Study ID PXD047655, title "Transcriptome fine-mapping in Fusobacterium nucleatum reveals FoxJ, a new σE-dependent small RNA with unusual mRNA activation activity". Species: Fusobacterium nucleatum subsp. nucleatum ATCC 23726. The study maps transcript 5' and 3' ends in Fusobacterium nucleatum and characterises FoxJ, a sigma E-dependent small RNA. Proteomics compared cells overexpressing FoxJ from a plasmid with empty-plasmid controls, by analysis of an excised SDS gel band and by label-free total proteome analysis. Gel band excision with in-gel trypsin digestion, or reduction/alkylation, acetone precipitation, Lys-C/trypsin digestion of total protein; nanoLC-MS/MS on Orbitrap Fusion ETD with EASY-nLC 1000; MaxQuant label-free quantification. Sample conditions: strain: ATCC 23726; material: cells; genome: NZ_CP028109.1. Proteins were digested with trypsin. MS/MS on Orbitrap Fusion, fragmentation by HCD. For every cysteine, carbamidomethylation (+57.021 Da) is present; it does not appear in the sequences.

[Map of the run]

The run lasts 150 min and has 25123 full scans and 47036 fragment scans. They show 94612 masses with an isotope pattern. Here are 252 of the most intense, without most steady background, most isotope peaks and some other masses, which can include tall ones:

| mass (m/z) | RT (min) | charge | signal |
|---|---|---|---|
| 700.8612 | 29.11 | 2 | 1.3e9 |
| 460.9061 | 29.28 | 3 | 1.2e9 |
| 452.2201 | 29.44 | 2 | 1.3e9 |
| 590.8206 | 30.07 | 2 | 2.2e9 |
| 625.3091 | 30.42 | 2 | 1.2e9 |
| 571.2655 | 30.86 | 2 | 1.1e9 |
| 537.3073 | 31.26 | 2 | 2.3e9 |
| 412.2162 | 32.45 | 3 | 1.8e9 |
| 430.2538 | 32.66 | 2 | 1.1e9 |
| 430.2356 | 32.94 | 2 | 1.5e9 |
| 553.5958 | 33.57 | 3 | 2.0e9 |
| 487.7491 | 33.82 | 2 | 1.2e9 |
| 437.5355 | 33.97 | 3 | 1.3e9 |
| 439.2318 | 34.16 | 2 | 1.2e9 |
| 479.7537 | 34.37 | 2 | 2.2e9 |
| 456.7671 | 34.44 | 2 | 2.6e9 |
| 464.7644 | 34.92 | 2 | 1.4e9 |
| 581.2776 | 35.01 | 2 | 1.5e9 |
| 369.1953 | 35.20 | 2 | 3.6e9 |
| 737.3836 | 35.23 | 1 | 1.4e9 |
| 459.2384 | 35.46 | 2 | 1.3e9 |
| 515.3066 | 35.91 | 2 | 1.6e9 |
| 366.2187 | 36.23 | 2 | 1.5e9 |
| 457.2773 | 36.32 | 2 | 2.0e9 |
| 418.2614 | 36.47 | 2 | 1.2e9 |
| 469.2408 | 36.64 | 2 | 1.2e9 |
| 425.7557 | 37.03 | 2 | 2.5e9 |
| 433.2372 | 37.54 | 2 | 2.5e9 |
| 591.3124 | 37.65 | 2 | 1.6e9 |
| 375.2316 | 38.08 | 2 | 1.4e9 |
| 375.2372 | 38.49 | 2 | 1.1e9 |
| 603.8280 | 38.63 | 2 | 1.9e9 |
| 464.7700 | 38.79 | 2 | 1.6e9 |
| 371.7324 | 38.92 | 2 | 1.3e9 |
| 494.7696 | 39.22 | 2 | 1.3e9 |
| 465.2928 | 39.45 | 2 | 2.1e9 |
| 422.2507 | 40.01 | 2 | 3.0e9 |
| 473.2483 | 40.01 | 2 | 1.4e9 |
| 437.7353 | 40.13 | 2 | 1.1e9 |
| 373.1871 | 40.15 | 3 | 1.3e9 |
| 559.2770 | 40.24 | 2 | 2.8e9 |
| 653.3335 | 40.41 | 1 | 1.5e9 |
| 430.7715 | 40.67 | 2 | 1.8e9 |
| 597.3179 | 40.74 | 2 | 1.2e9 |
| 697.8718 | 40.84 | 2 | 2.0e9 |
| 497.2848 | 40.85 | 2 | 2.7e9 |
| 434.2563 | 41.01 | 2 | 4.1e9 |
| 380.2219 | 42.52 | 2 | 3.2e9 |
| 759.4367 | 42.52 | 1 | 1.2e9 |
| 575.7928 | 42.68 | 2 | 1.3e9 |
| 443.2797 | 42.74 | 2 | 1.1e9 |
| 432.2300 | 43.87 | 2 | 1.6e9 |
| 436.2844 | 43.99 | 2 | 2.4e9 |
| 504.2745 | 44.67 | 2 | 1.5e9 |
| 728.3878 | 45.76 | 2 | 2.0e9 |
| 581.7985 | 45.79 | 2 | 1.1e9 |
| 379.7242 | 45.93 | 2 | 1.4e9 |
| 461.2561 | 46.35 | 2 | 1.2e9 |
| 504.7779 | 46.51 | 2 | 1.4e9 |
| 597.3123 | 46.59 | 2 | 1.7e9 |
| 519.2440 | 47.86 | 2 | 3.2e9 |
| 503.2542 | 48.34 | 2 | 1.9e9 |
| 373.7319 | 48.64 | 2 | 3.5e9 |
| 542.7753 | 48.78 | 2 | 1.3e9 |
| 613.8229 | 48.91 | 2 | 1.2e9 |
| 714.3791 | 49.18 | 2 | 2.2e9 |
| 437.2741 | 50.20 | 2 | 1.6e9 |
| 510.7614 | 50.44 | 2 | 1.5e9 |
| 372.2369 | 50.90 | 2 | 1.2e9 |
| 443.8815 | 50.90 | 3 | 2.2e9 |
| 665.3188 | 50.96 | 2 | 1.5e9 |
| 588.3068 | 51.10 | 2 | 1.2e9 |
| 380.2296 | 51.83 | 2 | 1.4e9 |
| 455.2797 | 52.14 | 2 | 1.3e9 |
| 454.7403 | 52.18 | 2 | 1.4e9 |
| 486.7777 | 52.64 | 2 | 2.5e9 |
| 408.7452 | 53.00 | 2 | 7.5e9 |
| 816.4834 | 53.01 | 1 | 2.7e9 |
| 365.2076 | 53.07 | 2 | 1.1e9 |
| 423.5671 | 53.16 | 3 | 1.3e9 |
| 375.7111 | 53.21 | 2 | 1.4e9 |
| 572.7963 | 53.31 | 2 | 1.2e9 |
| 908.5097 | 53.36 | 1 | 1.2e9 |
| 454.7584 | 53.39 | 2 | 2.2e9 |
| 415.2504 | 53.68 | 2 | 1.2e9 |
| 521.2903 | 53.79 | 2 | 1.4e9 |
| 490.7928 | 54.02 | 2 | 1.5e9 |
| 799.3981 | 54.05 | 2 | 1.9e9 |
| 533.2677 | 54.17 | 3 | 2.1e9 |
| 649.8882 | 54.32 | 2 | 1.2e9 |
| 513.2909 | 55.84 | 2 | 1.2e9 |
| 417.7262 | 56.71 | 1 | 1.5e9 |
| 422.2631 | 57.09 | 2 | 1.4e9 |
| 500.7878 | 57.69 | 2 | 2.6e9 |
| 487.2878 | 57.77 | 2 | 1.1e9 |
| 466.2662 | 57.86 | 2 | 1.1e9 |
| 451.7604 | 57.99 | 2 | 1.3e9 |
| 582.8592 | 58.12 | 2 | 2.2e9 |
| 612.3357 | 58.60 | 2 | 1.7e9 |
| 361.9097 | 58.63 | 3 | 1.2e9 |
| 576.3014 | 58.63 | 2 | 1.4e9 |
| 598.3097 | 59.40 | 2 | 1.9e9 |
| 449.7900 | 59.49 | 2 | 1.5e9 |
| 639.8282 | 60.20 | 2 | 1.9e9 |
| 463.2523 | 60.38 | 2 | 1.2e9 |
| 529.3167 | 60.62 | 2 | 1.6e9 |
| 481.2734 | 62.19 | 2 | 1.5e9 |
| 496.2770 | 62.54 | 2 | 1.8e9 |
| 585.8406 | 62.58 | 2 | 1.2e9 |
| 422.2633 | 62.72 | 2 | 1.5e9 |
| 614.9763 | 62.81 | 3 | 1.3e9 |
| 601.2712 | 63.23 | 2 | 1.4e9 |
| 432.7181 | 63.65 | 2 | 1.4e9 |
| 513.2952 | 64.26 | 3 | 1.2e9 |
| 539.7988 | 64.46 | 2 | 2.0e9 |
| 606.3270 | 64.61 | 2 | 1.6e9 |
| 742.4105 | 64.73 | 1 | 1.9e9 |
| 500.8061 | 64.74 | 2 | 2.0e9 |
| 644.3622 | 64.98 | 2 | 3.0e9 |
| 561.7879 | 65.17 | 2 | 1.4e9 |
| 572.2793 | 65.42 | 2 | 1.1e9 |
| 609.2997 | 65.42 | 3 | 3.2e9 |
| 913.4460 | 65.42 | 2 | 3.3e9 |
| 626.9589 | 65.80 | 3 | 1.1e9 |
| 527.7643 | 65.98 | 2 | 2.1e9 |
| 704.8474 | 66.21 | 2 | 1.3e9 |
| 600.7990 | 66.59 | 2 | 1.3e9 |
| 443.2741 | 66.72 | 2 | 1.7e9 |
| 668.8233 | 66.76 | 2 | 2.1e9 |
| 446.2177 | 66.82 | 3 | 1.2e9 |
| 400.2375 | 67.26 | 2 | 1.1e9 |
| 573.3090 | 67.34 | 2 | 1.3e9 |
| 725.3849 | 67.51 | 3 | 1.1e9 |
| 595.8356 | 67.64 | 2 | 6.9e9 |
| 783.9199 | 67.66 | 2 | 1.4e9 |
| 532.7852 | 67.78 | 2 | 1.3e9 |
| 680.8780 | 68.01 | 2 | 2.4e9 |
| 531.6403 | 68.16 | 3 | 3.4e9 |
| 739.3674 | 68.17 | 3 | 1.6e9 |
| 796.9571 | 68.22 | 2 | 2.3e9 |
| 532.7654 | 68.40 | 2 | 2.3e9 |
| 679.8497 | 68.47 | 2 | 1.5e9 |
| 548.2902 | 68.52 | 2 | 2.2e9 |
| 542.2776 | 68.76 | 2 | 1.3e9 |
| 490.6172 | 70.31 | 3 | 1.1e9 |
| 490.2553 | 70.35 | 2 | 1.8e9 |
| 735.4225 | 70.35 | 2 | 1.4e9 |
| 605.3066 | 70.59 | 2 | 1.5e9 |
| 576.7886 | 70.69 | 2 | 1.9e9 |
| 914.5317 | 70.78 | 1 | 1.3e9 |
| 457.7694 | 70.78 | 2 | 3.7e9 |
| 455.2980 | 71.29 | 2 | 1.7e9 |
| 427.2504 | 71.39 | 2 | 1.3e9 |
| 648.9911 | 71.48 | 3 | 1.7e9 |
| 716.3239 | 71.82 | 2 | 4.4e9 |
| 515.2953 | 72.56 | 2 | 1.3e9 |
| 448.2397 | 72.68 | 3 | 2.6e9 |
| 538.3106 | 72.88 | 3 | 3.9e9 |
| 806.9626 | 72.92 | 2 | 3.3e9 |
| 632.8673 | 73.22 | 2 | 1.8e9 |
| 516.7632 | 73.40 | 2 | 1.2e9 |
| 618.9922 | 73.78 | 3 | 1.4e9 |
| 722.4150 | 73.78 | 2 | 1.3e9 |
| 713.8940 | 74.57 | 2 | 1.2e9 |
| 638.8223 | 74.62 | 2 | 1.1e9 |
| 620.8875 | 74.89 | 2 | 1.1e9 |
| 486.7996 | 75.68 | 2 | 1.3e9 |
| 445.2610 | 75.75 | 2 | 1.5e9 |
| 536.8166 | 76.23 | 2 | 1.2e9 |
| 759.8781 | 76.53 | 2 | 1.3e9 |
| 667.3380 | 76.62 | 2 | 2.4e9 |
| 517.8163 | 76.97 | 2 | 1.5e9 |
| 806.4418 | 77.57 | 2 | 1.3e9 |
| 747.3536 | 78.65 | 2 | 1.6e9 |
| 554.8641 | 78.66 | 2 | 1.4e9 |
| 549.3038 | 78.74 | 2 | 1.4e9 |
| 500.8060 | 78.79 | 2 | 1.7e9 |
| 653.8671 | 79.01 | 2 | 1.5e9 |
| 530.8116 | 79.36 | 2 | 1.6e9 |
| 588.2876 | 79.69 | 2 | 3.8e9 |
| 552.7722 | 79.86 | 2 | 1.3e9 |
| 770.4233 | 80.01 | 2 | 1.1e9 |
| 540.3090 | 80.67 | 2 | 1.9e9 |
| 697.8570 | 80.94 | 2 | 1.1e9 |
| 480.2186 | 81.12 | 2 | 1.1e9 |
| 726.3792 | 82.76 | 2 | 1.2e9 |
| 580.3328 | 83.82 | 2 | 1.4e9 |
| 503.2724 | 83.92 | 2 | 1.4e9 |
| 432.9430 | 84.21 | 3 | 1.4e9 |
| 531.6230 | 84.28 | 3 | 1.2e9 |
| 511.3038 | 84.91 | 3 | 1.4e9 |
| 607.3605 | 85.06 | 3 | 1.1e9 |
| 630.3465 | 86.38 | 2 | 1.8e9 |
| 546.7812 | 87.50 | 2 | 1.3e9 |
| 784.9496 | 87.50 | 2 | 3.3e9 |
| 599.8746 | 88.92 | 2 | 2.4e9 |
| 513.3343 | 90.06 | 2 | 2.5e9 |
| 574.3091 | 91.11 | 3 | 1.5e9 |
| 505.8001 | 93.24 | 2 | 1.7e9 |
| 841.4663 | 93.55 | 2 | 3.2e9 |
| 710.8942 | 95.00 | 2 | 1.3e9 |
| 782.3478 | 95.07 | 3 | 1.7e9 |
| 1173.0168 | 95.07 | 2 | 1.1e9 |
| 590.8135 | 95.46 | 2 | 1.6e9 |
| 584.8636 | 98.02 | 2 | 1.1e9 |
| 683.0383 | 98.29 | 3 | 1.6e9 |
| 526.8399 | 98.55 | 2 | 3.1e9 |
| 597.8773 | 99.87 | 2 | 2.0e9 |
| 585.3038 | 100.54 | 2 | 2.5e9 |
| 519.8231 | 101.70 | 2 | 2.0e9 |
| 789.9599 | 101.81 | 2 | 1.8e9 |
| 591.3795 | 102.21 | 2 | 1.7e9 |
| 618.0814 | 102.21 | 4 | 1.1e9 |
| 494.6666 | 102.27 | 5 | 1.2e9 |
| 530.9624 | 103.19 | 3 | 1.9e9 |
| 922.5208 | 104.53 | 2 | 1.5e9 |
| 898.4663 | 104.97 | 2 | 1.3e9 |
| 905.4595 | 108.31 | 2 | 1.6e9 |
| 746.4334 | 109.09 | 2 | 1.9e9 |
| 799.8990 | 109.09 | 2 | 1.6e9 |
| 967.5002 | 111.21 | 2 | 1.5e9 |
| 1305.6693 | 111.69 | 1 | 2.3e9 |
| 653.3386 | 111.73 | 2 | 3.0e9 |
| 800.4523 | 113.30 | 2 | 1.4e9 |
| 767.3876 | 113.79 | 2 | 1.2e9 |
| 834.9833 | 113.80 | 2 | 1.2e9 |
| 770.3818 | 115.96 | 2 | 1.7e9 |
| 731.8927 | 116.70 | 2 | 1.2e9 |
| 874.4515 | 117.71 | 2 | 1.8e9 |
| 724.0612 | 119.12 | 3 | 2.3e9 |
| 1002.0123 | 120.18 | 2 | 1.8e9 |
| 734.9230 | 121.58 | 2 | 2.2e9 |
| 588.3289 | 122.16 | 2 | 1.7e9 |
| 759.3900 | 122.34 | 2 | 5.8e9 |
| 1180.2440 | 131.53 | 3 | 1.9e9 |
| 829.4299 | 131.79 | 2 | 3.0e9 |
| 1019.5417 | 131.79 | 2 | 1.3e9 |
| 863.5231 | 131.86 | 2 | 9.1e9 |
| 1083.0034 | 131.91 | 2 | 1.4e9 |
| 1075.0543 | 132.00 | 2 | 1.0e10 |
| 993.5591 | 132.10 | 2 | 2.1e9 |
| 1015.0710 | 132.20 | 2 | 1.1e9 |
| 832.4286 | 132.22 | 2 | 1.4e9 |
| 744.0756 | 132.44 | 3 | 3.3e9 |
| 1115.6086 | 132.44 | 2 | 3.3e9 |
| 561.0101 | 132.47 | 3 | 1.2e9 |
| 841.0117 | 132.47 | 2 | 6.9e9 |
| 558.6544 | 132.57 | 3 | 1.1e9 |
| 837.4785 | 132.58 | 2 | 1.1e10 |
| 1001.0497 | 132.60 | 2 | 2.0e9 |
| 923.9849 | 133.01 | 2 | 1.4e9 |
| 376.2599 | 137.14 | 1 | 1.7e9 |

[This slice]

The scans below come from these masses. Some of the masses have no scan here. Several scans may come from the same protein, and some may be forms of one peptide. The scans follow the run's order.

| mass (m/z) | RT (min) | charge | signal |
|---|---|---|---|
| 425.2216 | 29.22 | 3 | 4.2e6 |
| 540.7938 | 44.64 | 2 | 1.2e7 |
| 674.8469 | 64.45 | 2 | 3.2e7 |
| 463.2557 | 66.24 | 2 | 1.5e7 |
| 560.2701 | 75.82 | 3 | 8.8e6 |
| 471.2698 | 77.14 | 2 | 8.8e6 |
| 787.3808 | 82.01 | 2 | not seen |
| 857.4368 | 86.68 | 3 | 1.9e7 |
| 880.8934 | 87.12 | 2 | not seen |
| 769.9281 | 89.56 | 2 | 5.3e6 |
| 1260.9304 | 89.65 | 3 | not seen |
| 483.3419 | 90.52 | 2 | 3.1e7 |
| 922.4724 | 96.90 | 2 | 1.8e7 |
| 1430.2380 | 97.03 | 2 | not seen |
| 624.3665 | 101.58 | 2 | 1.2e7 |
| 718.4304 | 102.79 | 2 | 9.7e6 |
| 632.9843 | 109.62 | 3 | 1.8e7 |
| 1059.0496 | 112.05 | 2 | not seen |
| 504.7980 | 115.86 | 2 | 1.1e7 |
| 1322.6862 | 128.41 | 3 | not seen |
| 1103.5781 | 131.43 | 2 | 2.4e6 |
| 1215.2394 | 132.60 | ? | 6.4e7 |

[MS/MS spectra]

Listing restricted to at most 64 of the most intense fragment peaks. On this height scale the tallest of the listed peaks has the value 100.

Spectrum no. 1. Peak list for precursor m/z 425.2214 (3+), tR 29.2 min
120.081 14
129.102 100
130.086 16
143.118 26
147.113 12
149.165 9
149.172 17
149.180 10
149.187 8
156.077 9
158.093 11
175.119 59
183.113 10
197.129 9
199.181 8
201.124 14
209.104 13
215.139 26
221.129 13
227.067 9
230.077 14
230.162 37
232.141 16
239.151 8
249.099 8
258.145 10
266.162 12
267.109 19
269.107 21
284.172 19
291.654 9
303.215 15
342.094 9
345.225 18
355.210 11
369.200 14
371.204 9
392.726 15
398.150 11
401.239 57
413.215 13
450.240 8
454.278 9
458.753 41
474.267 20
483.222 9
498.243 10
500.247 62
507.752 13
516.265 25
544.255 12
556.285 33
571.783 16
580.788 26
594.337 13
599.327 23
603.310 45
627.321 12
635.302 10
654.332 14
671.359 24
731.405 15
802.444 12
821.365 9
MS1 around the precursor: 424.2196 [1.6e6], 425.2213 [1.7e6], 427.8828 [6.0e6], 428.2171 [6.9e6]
Proposed peptide: IEDDLNDRKR
Reliability: 99%
Also possible: none found
From: Uncharacterized protein (HMPREF0397_1480, D5RE45)
Interpreted peaks: 158.09 -> y1-NH3, 175.12 -> y1, 215.14 -> a2, 230.16 -> y3++, 303.22 -> y2, 392.73 -> y6-NH3++, 401.24 -> y6++, 450.24 -> y7-NH3++, 458.75 -> y7++, 507.75 -> y8-NH3++, 516.27 -> y8++, 571.78 -> y9-H2O++, 580.79 -> y9++, 671.36 -> y5-NH3
Likely co-fragmented peptide: VTTFGEHEHGR [z=3] - 201.12 -> b2, 232.14 -> y2, 369.20 -> y3, 498.24 -> y4, 635.30 -> b6, 821.37 -> y7

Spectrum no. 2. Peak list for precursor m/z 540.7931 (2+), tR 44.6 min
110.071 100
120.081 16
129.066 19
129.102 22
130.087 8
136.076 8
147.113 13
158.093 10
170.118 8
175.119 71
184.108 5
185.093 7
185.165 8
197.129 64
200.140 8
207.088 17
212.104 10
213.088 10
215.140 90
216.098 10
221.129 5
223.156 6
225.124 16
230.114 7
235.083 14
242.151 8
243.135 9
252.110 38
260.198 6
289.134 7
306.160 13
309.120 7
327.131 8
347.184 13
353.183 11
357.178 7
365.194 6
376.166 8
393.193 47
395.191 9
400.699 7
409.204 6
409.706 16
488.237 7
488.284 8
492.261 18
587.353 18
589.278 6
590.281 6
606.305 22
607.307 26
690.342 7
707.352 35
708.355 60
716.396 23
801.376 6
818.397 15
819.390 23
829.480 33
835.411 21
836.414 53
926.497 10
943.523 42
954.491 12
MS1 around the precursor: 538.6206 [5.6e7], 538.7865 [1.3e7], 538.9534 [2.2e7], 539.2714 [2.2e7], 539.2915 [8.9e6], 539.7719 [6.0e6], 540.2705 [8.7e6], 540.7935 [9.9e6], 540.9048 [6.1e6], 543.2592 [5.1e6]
Proposed peptide: HNIEVVVDR
Reliability: 99%
Also possible: none found
From: UvrABC system protein A (uvrA, D5RCJ7)
Interpreted peaks: 110.07 -> imm. H, 158.09 -> y1-NH3, 175.12 -> y1, 235.08 -> b2-NH3, 252.11 -> b2, 347.18 -> b3-H2O, 357.18 -> internal NIE, 365.19 -> b3, 488.28 -> y4, 587.35 -> y5, 716.40 -> y6, 829.48 -> y7, 926.50 -> y8-NH3, 943.52 -> y8

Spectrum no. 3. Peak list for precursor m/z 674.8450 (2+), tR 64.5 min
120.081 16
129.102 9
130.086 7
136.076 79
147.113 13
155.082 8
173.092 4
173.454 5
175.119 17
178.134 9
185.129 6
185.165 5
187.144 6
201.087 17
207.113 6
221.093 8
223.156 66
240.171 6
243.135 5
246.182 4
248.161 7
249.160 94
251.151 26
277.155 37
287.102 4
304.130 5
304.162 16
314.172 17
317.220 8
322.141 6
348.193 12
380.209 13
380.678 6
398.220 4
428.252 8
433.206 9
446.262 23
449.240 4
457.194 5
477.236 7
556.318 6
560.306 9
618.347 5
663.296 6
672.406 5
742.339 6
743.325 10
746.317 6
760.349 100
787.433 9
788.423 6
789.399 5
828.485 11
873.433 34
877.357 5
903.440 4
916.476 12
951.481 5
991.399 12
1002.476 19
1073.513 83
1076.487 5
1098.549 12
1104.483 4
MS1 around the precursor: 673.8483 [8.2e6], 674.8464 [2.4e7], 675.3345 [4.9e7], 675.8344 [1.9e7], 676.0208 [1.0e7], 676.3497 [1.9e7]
Proposed peptide: HIFYLDNPTTK
Reliability: 90%
Also possible: none found
From: Uncharacterized protein (HMPREF0397_1480, D5RE45)
Interpreted peaks: 120.08 -> imm. F, 129.10 -> y1-H2O, 130.09 -> y1-NH3, 136.08 -> imm. Y, 147.11 -> y1, 223.16 -> a2, 248.16 -> y2, 251.15 -> b2, 380.21 -> b3-H2O, 398.22 -> b3, 428.25 -> y4-H2O, 446.26 -> y4, 560.31 -> y5, 788.42 -> y7, 789.40 -> b6, 903.44 -> b7, 951.48 -> y8, 1098.55 -> y9
Likely co-fragmented peptide: YIAELPTEEER [z=2] - 175.12 -> y1, 277.16 -> b2, 304.16 -> y2, 348.19 -> b3, 433.21 -> y3, 477.24 -> b4, 663.30 -> y5, 760.35 -> y6, 873.43 -> y7, 1002.48 -> y8, 1073.51 -> y9

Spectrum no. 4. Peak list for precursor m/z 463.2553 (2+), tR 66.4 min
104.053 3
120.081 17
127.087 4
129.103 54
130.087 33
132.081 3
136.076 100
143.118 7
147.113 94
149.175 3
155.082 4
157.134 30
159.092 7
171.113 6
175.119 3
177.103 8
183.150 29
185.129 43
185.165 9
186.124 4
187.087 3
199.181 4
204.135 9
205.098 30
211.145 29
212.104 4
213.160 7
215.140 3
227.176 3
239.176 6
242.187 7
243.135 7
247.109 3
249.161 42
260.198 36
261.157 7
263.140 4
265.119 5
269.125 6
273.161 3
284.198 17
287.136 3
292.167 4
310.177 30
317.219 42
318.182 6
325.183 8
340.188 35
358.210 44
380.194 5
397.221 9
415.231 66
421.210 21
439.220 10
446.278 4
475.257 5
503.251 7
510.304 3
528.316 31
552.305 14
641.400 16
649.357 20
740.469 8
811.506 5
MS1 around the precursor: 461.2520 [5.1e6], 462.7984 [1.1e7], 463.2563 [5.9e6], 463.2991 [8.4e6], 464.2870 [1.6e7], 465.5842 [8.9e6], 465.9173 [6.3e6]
Proposed peptide: LYPLEYK
Reliability: 99%
Also possible: none found
From: UvrABC system protein A (uvrA, D5RCJ7)
Interpreted peaks: 129.10 -> y1-H2O, 130.09 -> y1-NH3, 136.08 -> imm. Y, 147.11 -> y1, 249.16 -> a2, 292.17 -> y2-H2O, 310.18 -> y2, 325.18 -> y5++, 340.19 -> internal PLE, 421.21 -> y3-H2O, 439.22 -> y3, 503.25 -> internal YPLE, 552.31 -> y4, 649.36 -> y5
Likely co-fragmented peptide: IAVLIGPGGK [z=2] - 185.13 -> b2, 204.14 -> y2, 261.16 -> y3, 284.20 -> b3, 358.21 -> y4, 415.23 -> y5, 528.32 -> y6, 641.40 -> y7, 740.47 -> y8, 811.51 -> y9

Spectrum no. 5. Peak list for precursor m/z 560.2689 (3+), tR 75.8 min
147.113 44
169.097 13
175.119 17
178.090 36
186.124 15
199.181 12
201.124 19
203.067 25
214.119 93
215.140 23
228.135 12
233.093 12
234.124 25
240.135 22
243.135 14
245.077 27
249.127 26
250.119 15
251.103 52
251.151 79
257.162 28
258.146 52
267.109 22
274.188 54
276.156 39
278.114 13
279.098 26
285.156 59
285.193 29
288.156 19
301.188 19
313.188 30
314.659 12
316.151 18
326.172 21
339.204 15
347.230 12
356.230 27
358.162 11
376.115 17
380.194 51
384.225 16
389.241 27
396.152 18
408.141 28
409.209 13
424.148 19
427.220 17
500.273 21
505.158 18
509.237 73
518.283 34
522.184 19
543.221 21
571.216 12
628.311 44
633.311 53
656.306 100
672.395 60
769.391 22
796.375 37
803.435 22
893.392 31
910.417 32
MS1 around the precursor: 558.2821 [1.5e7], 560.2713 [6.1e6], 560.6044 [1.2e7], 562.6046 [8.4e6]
Proposed peptide: LHEEFLNYDEIEK
Reliability: 99%
Also possible: none found
From: Xaa-Pro aminopeptidase (pepP, D5REJ1)
Interpreted peaks: 147.11 -> y1, 251.15 -> b2, 258.15 -> y2-H2O, 276.16 -> y2, 358.16 -> internal DEI, 380.19 -> b3, 389.24 -> y3, 396.15 -> internal HEE, 408.14 -> internal YDE, 500.27 -> y4-H2O, 509.24 -> b4, 518.28 -> y4, 522.18 -> internal NYDE, 543.22 -> internal HEEF, 628.31 -> a5, 633.31 -> y5, 656.31 -> b5, 769.39 -> b6, 796.38 -> y6, 893.39 -> y7-NH3, 910.42 -> y7

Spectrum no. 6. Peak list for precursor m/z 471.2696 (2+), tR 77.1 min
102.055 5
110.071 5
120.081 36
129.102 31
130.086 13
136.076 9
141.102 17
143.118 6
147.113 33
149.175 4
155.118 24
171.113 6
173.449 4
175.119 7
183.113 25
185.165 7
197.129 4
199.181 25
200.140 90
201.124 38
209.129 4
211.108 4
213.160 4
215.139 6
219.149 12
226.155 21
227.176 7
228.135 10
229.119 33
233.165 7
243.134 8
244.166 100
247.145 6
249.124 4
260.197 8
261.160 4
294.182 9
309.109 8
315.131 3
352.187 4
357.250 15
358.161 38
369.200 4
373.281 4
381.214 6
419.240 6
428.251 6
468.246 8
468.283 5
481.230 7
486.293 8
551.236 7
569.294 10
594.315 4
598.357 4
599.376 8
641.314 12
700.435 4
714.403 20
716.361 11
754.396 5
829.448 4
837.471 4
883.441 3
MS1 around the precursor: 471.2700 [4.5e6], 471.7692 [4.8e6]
Proposed peptide: NIDIELPK
Reliability: 99%
Also possible: none found
From: UvrABC system protein A (uvrA, D5RCJ7)
Interpreted peaks: 102.06 -> imm. E, 129.10 -> y1-H2O, 130.09 -> y1-NH3, 147.11 -> y1, 200.14 -> a2, 211.11 -> b2-NH3, 226.16 -> y2-H2O, 228.14 -> b2, 244.17 -> y2, 357.25 -> y3, 358.16 -> internal DIE, 468.28 -> y4-H2O, 486.29 -> y4, 599.38 -> y5, 714.40 -> y6
Likely co-fragmented peptide: ILFTSSFK [z=2] - 227.18 -> b2, 294.18 -> y2, 381.21 -> y3, 468.25 -> y4, 569.29 -> y5, 716.36 -> y6, 829.45 -> y7

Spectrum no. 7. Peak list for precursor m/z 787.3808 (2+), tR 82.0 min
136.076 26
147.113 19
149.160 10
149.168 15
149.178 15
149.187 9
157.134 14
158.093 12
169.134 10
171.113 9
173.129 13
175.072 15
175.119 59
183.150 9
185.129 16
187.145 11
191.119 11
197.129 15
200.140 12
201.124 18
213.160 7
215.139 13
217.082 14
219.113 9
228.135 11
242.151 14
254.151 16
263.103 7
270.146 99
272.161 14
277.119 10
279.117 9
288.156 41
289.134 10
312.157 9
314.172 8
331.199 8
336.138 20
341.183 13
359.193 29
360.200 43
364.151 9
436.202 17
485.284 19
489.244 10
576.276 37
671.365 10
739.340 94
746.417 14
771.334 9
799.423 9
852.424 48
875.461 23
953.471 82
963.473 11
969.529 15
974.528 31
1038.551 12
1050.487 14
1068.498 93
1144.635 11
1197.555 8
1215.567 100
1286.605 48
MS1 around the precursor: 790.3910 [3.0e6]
Proposed peptide: SSLAFDTIYSEGQR
Reliability: 99%
Also possible: none found
From: UvrABC system protein A (uvrA, D5RCJ7)
Interpreted peaks: 136.08 -> imm. Y, 157.13 -> internal LA-CO, 158.09 -> y1-NH3, 173.13 -> internal SL-CO, 175.07 -> b2, 175.12 -> y1, 185.13 -> internal LA, 187.15 -> internal TI-CO, 191.12 -> internal AF-CO, 197.13 -> internal TI-H2O, 201.12 -> internal SL, 215.14 -> internal TI, 217.08 -> internal DT, 219.11 -> internal AF, 254.15 -> internal SLA-H2O, 263.10 -> internal FD, 270.15 -> b3-H2O, 272.16 -> internal SLA, 288.16 -> b3, 331.20 -> a4, 341.18 -> b4-H2O, 359.19 -> b4, 360.20 -> y3, 364.15 -> internal FDT, 489.24 -> y4, 576.28 -> y5, 739.34 -> y6, 852.42 -> y7, 953.47 -> y8, 1050.49 -> y9-H2O, 1068.50 -> y9, 1197.56 -> y10-H2O, 1215.57 -> y10, 1286.61 -> y11

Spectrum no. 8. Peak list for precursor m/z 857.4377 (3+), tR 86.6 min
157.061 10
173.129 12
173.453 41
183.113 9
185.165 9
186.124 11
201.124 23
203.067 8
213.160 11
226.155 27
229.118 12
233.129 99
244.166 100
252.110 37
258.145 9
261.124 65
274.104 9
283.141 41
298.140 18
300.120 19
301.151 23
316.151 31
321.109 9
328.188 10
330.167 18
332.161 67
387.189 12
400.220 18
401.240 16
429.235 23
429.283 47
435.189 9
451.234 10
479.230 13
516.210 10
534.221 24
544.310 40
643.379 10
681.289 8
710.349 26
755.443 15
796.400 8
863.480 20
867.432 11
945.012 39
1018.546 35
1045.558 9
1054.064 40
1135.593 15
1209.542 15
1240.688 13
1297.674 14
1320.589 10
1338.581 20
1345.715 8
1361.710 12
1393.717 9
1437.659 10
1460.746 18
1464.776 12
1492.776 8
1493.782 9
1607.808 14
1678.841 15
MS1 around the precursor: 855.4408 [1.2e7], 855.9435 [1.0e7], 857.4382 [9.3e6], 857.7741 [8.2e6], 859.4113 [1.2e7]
Proposed peptide: unidentified

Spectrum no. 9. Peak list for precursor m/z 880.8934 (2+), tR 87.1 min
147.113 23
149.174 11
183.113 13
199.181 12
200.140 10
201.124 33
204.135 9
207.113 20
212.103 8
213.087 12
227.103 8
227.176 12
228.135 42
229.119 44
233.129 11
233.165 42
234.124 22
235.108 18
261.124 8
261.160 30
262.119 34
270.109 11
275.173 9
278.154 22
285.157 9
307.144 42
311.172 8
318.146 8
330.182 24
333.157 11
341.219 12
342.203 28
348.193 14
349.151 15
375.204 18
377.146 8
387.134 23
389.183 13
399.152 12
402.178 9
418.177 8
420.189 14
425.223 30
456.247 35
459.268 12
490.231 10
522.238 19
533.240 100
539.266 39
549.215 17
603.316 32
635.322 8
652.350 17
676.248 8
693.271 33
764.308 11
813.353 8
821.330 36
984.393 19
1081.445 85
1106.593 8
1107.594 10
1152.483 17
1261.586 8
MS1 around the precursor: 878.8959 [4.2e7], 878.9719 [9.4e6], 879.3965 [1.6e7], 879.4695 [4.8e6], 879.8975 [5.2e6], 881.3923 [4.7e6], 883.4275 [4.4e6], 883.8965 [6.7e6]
Proposed peptide: LFSFNAPYGACPECK
Reliability: 99%
Also possible: none found
From: UvrABC system protein A (uvrA, D5RCJ7)
Interpreted peaks: 147.11 -> y1, 233.17 -> a2, 261.16 -> b2, 307.14 -> y2, 318.15 -> internal PYG, 330.18 -> b3-H2O, 333.16 -> internal FNA, 348.19 -> b3, 349.15 -> internal SFN, 387.13 -> internal CPE, 389.18 -> internal APYG, 418.18 -> y3-H2O, 420.19 -> internal SFNA, 533.24 -> y4, 549.22 -> internal PYGAC, 676.25 -> y5-NH3, 693.27 -> y5, 764.31 -> y6, 821.33 -> y7, 984.39 -> y8, 1081.45 -> y9, 1152.48 -> y10

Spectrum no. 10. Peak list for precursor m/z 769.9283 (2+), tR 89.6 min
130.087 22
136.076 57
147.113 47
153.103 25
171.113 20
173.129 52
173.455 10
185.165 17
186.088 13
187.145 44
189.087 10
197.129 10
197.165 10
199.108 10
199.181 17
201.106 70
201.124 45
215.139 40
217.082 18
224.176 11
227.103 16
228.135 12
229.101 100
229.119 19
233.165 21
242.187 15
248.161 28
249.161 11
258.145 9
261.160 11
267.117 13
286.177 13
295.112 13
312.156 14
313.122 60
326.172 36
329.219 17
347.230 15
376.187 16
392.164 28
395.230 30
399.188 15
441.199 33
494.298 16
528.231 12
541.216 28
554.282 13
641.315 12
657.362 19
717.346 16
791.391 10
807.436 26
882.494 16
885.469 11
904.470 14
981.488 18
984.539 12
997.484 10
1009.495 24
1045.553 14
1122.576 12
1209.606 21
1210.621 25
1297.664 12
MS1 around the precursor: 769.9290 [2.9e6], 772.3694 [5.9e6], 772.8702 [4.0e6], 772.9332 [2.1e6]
Proposed peptide: KLSPEVDIYVFTK
Reliability: 99%
Also possible: none found
From: Uncharacterized protein (HMPREF0397_1480, D5RE45)
Interpreted peaks: 130.09 -> y1-NH3, 136.08 -> imm. Y, 147.11 -> y1, 224.18 -> b2-H2O, 242.19 -> b2, 248.16 -> y2, 326.17 -> internal PEV, 329.22 -> b3, 395.23 -> y3, 441.20 -> internal PEVD, 494.30 -> y4, 554.28 -> internal PEVDI, 657.36 -> y5, 717.35 -> internal PEVDIY, 882.49 -> b8, 885.47 -> y7, 984.54 -> y8, 1045.55 -> b9, 1297.66 -> y11

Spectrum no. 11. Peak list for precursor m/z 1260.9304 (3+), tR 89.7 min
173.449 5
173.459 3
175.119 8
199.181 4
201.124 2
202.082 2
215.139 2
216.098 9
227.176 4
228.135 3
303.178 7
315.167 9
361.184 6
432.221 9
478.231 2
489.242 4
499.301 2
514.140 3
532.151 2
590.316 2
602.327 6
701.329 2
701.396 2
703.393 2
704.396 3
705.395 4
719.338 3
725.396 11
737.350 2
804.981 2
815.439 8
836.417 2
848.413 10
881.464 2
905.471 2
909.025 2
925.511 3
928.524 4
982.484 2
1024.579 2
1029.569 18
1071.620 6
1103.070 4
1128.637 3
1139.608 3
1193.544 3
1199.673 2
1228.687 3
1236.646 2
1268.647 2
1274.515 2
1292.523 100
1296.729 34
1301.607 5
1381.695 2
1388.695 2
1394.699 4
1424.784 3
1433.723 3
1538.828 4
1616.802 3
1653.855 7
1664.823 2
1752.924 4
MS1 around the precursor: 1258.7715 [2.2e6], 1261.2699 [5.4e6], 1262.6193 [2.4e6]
Proposed peptide: LIINDGKNDYLYSENYSCPNHEDVSIPELNPR via the M+2 peak
Reliability: 80%
Also possible: anything else (prob. 20%)
From: UvrABC system protein A (uvrA, D5RCJ7), if the peptide is right
Interpreted peaks: 175.12 -> y1, 199.18 -> a2, 227.18 -> b2, 499.30 -> y4, 725.40 -> y6, 925.51 -> y8, 1024.58 -> y9, 1139.61 -> y10, 1268.65 -> y11, 1388.70 -> y12-NH3, 1616.80 -> y14

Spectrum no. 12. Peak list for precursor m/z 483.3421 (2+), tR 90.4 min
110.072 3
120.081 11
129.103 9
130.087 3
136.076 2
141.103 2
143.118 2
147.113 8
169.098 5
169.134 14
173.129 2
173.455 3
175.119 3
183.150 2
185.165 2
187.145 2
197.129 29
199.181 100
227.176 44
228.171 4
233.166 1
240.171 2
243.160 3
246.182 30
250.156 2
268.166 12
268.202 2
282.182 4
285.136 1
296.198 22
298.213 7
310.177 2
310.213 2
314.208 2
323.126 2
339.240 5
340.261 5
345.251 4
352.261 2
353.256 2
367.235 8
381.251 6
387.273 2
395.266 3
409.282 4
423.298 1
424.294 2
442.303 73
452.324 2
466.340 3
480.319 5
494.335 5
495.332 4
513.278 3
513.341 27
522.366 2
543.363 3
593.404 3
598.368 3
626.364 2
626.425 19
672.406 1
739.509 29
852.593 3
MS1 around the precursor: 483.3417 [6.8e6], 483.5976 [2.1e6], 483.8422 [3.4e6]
Proposed peptide: IILLAPVVK
Reliability: 99%
Also possible: none found
From: UvrABC system protein A (uvrA, D5RCJ7)
Interpreted peaks: 129.10 -> y1-H2O, 130.09 -> y1-NH3, 141.10 -> internal AP-CO, 147.11 -> y1, 169.10 -> internal AP, 169.13 -> internal PV-CO, 197.13 -> internal PV, 199.18 -> a2, 227.18 -> b2, 228.17 -> y2-H2O, 246.18 -> y2, 268.17 -> internal APV, 282.18 -> internal LAP, 296.20 -> internal PVV, 298.21 -> internal LLA, 340.26 -> b3, 345.25 -> y3, 367.24 -> internal APVV, 381.25 -> internal LAPV, 395.27 -> internal LLAP, 424.29 -> y4-H2O, 442.30 -> y4, 513.34 -> y5, 626.43 -> y6, 739.51 -> y7, 852.59 -> y8

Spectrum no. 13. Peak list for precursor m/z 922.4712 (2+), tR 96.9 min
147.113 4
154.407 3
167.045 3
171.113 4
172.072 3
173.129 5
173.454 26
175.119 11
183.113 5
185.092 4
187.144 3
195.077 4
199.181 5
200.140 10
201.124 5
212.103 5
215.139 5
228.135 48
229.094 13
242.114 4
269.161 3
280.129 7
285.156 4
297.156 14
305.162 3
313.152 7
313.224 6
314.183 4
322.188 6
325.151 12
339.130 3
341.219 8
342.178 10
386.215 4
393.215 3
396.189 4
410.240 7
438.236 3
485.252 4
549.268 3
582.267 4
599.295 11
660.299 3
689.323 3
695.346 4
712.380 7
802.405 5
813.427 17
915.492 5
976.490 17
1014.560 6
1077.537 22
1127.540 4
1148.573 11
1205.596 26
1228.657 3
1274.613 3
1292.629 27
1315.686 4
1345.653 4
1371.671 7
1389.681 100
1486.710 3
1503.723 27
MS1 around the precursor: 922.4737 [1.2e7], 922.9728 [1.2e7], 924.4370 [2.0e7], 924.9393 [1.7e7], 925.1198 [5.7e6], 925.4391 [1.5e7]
Proposed peptide: GGIINPSGATYTINYFR
Reliability: 99%
Also possible: none found
From: Uncharacterized protein (HMPREF0397_1480, D5RE45)
Interpreted peaks: 171.11 -> internal GI, 175.12 -> y1, 185.09 -> internal PS, 187.14 -> internal TI-CO, 200.14 -> a3, 212.10 -> internal NP, 215.14 -> internal TI, 228.14 -> b3, 242.11 -> internal PSG, 305.16 -> y2-NH3, 313.15 -> internal PSGA, 313.22 -> a4, 322.19 -> y2, 341.22 -> b4, 438.24 -> b5-NH3, 485.25 -> y3, 582.27 -> y4-NH3, 599.30 -> y4, 695.35 -> y12++, 712.38 -> y5, 813.43 -> y6, 976.49 -> y7, 1077.54 -> y8, 1148.57 -> y9, 1205.60 -> y10, 1274.61 -> y11-H2O, 1292.63 -> y11, 1371.67 -> y12-H2O, 1389.68 -> y12, 1486.71 -> y13-NH3, 1503.72 -> y13

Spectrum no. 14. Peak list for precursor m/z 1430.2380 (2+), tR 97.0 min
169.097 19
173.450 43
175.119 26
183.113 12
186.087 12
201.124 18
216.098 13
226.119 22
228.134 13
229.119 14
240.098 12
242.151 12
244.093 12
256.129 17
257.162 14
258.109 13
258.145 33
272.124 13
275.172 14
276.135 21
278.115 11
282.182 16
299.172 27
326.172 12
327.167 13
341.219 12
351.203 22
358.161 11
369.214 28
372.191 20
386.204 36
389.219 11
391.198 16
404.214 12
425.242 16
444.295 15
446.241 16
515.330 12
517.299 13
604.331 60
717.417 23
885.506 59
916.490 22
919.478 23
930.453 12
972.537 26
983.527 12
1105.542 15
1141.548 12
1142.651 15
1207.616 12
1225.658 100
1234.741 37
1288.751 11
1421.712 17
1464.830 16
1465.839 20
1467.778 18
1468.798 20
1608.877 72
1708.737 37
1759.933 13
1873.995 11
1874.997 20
Proposed peptide: QFIGQMNKPEVDSIEGLSPAISIEQK via the M+1 peak
Reliability: 80%
Also possible: QFIGQMN[Deamidated]KPEVDSIEGLSPAISIEQK (prob. 5%)
From: UvrABC system protein A (uvrA, D5RCJ7)
Interpreted peaks for the leading candidate: 256.13 -> internal SPA, 257.16 -> y2-H2O, 258.15 -> y2-NH3, 275.17 -> y2, 276.14 -> b2, 282.18 -> internal PAI, 299.17 -> internal IGQ, 326.17 -> internal PEV, 369.21 -> internal LSPA, 372.19 -> b3-NH3, 386.20 -> y3-H2O, 389.22 -> b3, 404.21 -> y3, 446.24 -> b4, 517.30 -> y4, 604.33 -> y5, 717.42 -> y6, 885.51 -> y8, 930.45 -> b8-NH3, 972.54 -> y9, 1142.65 -> y11

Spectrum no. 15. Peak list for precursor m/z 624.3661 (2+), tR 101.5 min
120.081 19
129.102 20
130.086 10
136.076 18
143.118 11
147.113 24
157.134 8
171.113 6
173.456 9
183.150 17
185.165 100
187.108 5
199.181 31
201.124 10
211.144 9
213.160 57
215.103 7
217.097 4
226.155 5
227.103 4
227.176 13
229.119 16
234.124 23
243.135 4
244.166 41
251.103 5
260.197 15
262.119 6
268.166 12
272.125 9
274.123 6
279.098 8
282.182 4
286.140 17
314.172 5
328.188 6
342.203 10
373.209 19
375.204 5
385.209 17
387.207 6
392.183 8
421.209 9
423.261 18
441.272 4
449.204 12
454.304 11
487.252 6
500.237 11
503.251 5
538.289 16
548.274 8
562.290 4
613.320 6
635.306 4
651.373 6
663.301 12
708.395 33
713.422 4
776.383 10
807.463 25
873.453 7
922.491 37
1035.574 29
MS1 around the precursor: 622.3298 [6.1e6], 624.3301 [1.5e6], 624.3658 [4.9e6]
Proposed peptide: VLIDVGLDYIK
Reliability: 99%
Also possible: none found
From: UvrABC system protein A (uvrA, D5RCJ7)
Interpreted peaks: 129.10 -> y1-H2O, 130.09 -> y1-NH3, 136.08 -> imm. Y, 143.12 -> internal GL-CO, 147.11 -> y1, 171.11 -> internal GL, 185.17 -> a2, 187.11 -> internal DV-CO, 199.18 -> internal LI-CO, 201.12 -> internal ID-CO, 213.16 -> b2, 215.10 -> internal DV, 227.18 -> internal LI, 229.12 -> internal ID, 251.10 -> internal DY-CO, 260.20 -> y2, 272.13 -> internal DVG, 279.10 -> internal DY, 286.14 -> internal GLD, 328.19 -> internal IDV, 342.20 -> internal LID, 385.21 -> internal IDVG, 392.18 -> internal LDY, 423.26 -> y3, 441.27 -> b4, 449.20 -> internal GLDY, 538.29 -> y4, 651.37 -> y5, 708.40 -> y6, 807.46 -> y7, 922.49 -> y8, 1035.57 -> y9
Likely co-fragmented peptide: NFLCLLNPEK [z=2] - 262.12 -> b2, 373.21 -> y3, 375.20 -> b3, 487.25 -> y4, 713.42 -> y6, 873.45 -> y7

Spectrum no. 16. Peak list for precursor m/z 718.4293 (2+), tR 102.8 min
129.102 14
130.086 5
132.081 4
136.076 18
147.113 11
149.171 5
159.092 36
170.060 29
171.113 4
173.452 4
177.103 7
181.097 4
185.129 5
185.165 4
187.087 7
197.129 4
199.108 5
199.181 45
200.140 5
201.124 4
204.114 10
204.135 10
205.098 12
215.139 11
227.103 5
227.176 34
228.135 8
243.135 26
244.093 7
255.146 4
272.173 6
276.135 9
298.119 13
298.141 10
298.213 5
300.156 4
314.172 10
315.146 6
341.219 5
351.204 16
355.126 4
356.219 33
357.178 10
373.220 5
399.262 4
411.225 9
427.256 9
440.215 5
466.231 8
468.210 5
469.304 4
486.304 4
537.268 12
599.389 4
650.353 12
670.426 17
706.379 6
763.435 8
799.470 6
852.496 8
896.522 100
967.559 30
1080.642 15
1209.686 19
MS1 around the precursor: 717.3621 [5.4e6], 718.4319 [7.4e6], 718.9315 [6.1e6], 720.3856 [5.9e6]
Proposed peptide: IIELAPEALITPR
Reliability: 99%
Also possible: none found
From: Periplasmic binding protein (HMPREF0397_0129, D5RA94)
Interpreted peaks: 171.11 -> internal TP-CO, 181.10 -> internal TP-H2O, 185.13 -> internal LA, 197.13 -> internal IT-H2O, 199.11 -> internal TP, 199.18 -> a2, 215.14 -> internal IT, 227.10 -> internal PE, 227.18 -> b2, 243.14 -> internal IE, 255.15 -> y2-NH3, 272.17 -> y2, 298.14 -> internal APE, 298.21 -> internal ALI, 314.17 -> internal ELA, 356.22 -> b3, 373.22 -> y3, 399.26 -> internal ALIT, 411.23 -> internal ELAP, 427.26 -> internal IELA, 469.30 -> b4, 486.30 -> y4, 599.39 -> y5, 670.43 -> y6, 799.47 -> y7, 896.52 -> y8, 967.56 -> y9, 1080.64 -> y10, 1209.69 -> y11
Likely co-fragmented peptide: WQENIIIADFGK [z=2] - 147.11 -> y1, 204.14 -> y2, 315.15 -> b2, 351.20 -> y3, 466.23 -> y4, 537.27 -> y5, 650.35 -> y6, 763.44 -> y7

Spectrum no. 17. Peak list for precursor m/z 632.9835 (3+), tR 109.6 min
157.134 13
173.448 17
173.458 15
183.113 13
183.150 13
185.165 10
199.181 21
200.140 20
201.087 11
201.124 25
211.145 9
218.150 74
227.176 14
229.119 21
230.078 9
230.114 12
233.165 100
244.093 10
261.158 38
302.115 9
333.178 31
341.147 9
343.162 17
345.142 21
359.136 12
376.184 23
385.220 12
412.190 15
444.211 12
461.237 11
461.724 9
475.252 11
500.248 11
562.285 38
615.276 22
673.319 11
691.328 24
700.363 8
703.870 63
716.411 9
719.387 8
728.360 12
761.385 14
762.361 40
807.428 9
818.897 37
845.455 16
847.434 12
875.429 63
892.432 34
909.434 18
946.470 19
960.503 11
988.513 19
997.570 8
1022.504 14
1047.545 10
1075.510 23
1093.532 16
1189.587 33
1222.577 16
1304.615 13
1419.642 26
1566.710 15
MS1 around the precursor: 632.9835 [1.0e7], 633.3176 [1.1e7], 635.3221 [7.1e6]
Proposed peptide: LFDDIRDIFAETQDAK
Reliability: 99%
Also possible: none found
From: UvrABC system protein A (uvrA, D5RCJ7)
Interpreted peaks: 200.14 -> y2-H2O, 201.09 -> internal AE, 201.12 -> y2-NH3, 218.15 -> y2, 229.12 -> internal DI, 230.11 -> internal TQ, 233.17 -> a2, 244.09 -> internal QD, 261.16 -> b2, 333.18 -> y3, 345.14 -> internal TQD, 376.18 -> b3, 385.22 -> internal DIR, 444.21 -> y4-NH3, 461.24 -> y4, 500.25 -> internal DDIR, 562.29 -> y5, 673.32 -> y6-H2O, 691.33 -> y6, 703.87 -> y12++, 761.39 -> y13++, 762.36 -> y7, 818.90 -> y14++, 847.43 -> a7, 875.43 -> b7, 892.43 -> y15++, 909.43 -> y8, 988.51 -> b8, 1189.59 -> b10-NH3

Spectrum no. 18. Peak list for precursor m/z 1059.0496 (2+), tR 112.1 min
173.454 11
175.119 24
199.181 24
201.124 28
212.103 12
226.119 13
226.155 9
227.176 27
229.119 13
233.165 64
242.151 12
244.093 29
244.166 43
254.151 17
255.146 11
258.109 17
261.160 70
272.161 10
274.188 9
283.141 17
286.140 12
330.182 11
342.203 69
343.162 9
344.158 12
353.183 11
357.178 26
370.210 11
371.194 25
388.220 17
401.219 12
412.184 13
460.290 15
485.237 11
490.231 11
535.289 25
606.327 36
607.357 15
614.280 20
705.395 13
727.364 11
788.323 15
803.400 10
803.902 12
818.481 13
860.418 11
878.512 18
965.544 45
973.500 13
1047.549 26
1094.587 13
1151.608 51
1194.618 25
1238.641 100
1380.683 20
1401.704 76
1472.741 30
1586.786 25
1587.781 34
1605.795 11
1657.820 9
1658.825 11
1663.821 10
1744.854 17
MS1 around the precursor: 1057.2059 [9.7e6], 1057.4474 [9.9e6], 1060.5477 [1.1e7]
Proposed peptide: ILDIGPGAGEFGGDIVAFGSPK
Reliability: 99%
Also possible: none found
From: UvrABC system protein A (uvrA, D5RCJ7)
Interpreted peaks: 199.18 -> a2, 212.10 -> internal GPG, 226.12 -> internal PGA, 226.16 -> y2-H2O, 227.18 -> b2, 244.17 -> y2, 258.11 -> internal AGE, 283.14 -> internal GPGA, 286.14 -> internal DIG, 342.20 -> b3, 343.16 -> internal GGDI, 370.21 -> y4-H2O, 371.19 -> y4-NH3, 388.22 -> y4, 412.18 -> internal PGAGE, 535.29 -> y5, 606.33 -> y6, 705.40 -> y7, 803.40 -> y17++, 803.90 -> y17++ isotope, 818.48 -> y8, 973.50 -> y10-NH3, 1047.55 -> y11, 1194.62 -> y12, 1380.68 -> y14, 1587.78 -> y17-H2O, 1605.80 -> y17
Likely co-fragmented peptide: LFISANAYSGESGTIFSVVR [z=2] - 175.12 -> y1, 261.16 -> b2, 274.19 -> y2, 460.29 -> y4, 607.36 -> y5, 878.51 -> y8, 965.54 -> y9, 1094.59 -> y10, 1151.61 -> y11, 1238.64 -> y12, 1401.70 -> y13, 1472.74 -> y14, 1586.79 -> y15, 1657.82 -> y16, 1744.85 -> y17

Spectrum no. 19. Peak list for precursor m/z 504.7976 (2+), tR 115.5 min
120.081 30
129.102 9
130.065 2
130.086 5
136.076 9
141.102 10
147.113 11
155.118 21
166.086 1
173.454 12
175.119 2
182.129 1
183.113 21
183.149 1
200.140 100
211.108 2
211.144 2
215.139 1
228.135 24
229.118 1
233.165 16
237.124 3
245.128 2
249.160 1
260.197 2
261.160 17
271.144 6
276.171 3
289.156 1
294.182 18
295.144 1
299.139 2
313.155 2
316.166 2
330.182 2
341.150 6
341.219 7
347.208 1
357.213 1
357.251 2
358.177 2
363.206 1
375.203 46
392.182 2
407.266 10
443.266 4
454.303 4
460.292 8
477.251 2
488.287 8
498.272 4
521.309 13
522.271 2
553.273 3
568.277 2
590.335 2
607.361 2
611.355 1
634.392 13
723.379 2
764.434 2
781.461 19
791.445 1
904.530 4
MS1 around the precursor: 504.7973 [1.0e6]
Proposed peptide: NIFLNLFK
Reliability: 99%
Also possible: none found
From: UvrABC system protein A (uvrA, D5RCJ7)
Interpreted peaks: 120.08 -> imm. F, 129.10 -> y1-H2O, 130.09 -> y1-NH3, 147.11 -> y1, 200.14 -> a2, 211.11 -> b2-NH3, 228.14 -> b2, 261.16 -> y4++, 276.17 -> y2-H2O, 294.18 -> y2, 341.22 -> internal LNL, 347.21 -> a3, 358.18 -> b3-NH3, 375.20 -> b3, 407.27 -> y3, 460.29 -> a4, 488.29 -> b4, 521.31 -> y4, 634.39 -> y5, 764.43 -> y6-NH3, 781.46 -> y6

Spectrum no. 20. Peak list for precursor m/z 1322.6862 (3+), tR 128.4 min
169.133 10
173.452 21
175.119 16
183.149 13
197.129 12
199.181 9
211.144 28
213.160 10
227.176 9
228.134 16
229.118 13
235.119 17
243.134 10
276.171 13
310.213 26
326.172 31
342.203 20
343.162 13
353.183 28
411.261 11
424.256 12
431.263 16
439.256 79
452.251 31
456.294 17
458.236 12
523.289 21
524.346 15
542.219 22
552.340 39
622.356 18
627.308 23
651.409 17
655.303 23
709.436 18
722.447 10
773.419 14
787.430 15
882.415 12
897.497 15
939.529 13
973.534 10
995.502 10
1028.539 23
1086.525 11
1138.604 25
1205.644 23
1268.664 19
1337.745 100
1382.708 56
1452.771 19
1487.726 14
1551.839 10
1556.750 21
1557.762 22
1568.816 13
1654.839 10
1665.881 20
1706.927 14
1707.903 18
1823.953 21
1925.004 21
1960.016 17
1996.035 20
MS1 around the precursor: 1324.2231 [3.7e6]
Proposed peptide: none found

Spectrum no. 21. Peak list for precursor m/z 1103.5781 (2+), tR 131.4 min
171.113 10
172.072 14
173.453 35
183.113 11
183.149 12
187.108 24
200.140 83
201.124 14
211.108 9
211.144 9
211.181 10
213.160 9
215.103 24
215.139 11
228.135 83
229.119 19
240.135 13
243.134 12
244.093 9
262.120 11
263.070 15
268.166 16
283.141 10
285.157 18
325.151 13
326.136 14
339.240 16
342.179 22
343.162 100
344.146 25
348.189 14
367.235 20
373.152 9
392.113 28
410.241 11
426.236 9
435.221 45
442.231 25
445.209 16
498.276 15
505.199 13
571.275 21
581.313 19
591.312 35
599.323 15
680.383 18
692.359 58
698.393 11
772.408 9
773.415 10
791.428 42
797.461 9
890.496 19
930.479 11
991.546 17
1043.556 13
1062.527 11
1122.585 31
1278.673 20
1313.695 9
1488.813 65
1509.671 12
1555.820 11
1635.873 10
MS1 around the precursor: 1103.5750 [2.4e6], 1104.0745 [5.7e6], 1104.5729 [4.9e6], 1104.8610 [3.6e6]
Proposed peptide: NIDVEFPLGVMTVVTGVSGSGK
Reliability: 99%
Also possible: none found
From: UvrABC system protein A (uvrA, D5RCJ7)
Interpreted peaks: 171.11 -> internal LG, 183.11 -> internal TV-H2O, 183.15 -> internal PL-CO, 187.11 -> y2-NH3, 200.14 -> a2, 201.12 -> internal TV, 211.11 -> b2-NH3, 211.14 -> internal PL, 215.10 -> internal DV, 228.14 -> b2, 229.12 -> internal ID, 268.17 -> internal PLG, 325.15 -> b3-H2O, 326.14 -> b3-NH3, 343.16 -> b3, 344.15 -> internal DVE, 348.19 -> y4, 367.24 -> internal PLGV, 435.22 -> y5, 442.23 -> b4, 498.28 -> internal PLGVM, 571.28 -> b5, 591.31 -> y7, 599.32 -> internal PLGVMT, 692.36 -> y8, 773.42 -> y9-H2O, 791.43 -> y9, 890.50 -> y10, 991.55 -> y11, 1122.59 -> y12, 1278.67 -> y14, 1488.81 -> y16, 1635.87 -> y17
Likely co-fragmented peptide: NILEETKVDPANIDEVIVGNVLSAGQAQGVGR [z=3] - 772.41 -> y8, 930.48 -> y10, 1043.56 -> y11, 1313.70 -> y14

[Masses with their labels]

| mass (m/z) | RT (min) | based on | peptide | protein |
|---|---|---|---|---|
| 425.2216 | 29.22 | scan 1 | IEDDLNDRKR | Uncharacterized protein (D5RE45) |
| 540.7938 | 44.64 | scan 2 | HNIEVVVDR | uvrA |
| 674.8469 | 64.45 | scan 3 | HIFYLDNPTTK | Uncharacterized protein (D5RE45) |
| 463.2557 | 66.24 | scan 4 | LYPLEYK | uvrA |
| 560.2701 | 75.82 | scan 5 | LHEEFLNYDEIEK | pepP |
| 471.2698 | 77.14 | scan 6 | NIDIELPK | uvrA |
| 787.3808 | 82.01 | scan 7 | SSLAFDTIYSEGQR | uvrA |
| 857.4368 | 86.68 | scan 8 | unknown | - |
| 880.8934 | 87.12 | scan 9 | LFSFNAPYGACPECK | uvrA |
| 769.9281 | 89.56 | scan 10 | KLSPEVDIYVFTK | Uncharacterized protein (D5RE45) |
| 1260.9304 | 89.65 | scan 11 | LIINDGKNDYLYSENYSCPNHEDVSIPELNPR via the M+2 peak (uncertain) | uvrA, if the peptide is right |
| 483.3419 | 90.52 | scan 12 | IILLAPVVK | uvrA |
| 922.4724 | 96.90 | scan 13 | GGIINPSGATYTINYFR | Uncharacterized protein (D5RE45) |
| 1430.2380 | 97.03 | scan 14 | QFIGQMNKPEVDSIEGLSPAISIEQK via the M+1 peak (uncertain) | uvrA |
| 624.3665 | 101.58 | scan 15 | VLIDVGLDYIK | uvrA |
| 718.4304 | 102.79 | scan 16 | IIELAPEALITPR | Periplasmic binding protein (D5RA94) |
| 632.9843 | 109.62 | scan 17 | LFDDIRDIFAETQDAK | uvrA |
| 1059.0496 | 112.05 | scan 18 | ILDIGPGAGEFGGDIVAFGSPK | uvrA |
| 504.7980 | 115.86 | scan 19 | NIFLNLFK | uvrA |
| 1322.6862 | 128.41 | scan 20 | unknown | - |
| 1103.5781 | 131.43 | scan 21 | NIDVEFPLGVMTVVTGVSGSGK | uvrA |
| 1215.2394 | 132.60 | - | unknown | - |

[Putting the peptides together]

- Scans 1, 3, 10 and 13: 4 peptides of Uncharacterized protein (HMPREF0397_1480, D5RE45). These scans cover residues 25-35, 83-99, 148-160 and 271-280 of its 280 residues.
- Scans 2, 4, 6, 7, 9, 12, 14, 15, 17, 18, 19 and 21: 12 peptides of UvrABC system protein A (uvrA, D5RCJ7). These scans cover residues 32-39, 54-67, 79-104, 165-173, 181-188, 215-223, 284-298, 575-596, 641-662, 683-689, 722-737 and 827-837 of its 960 residues. Scan 11 may belong here too.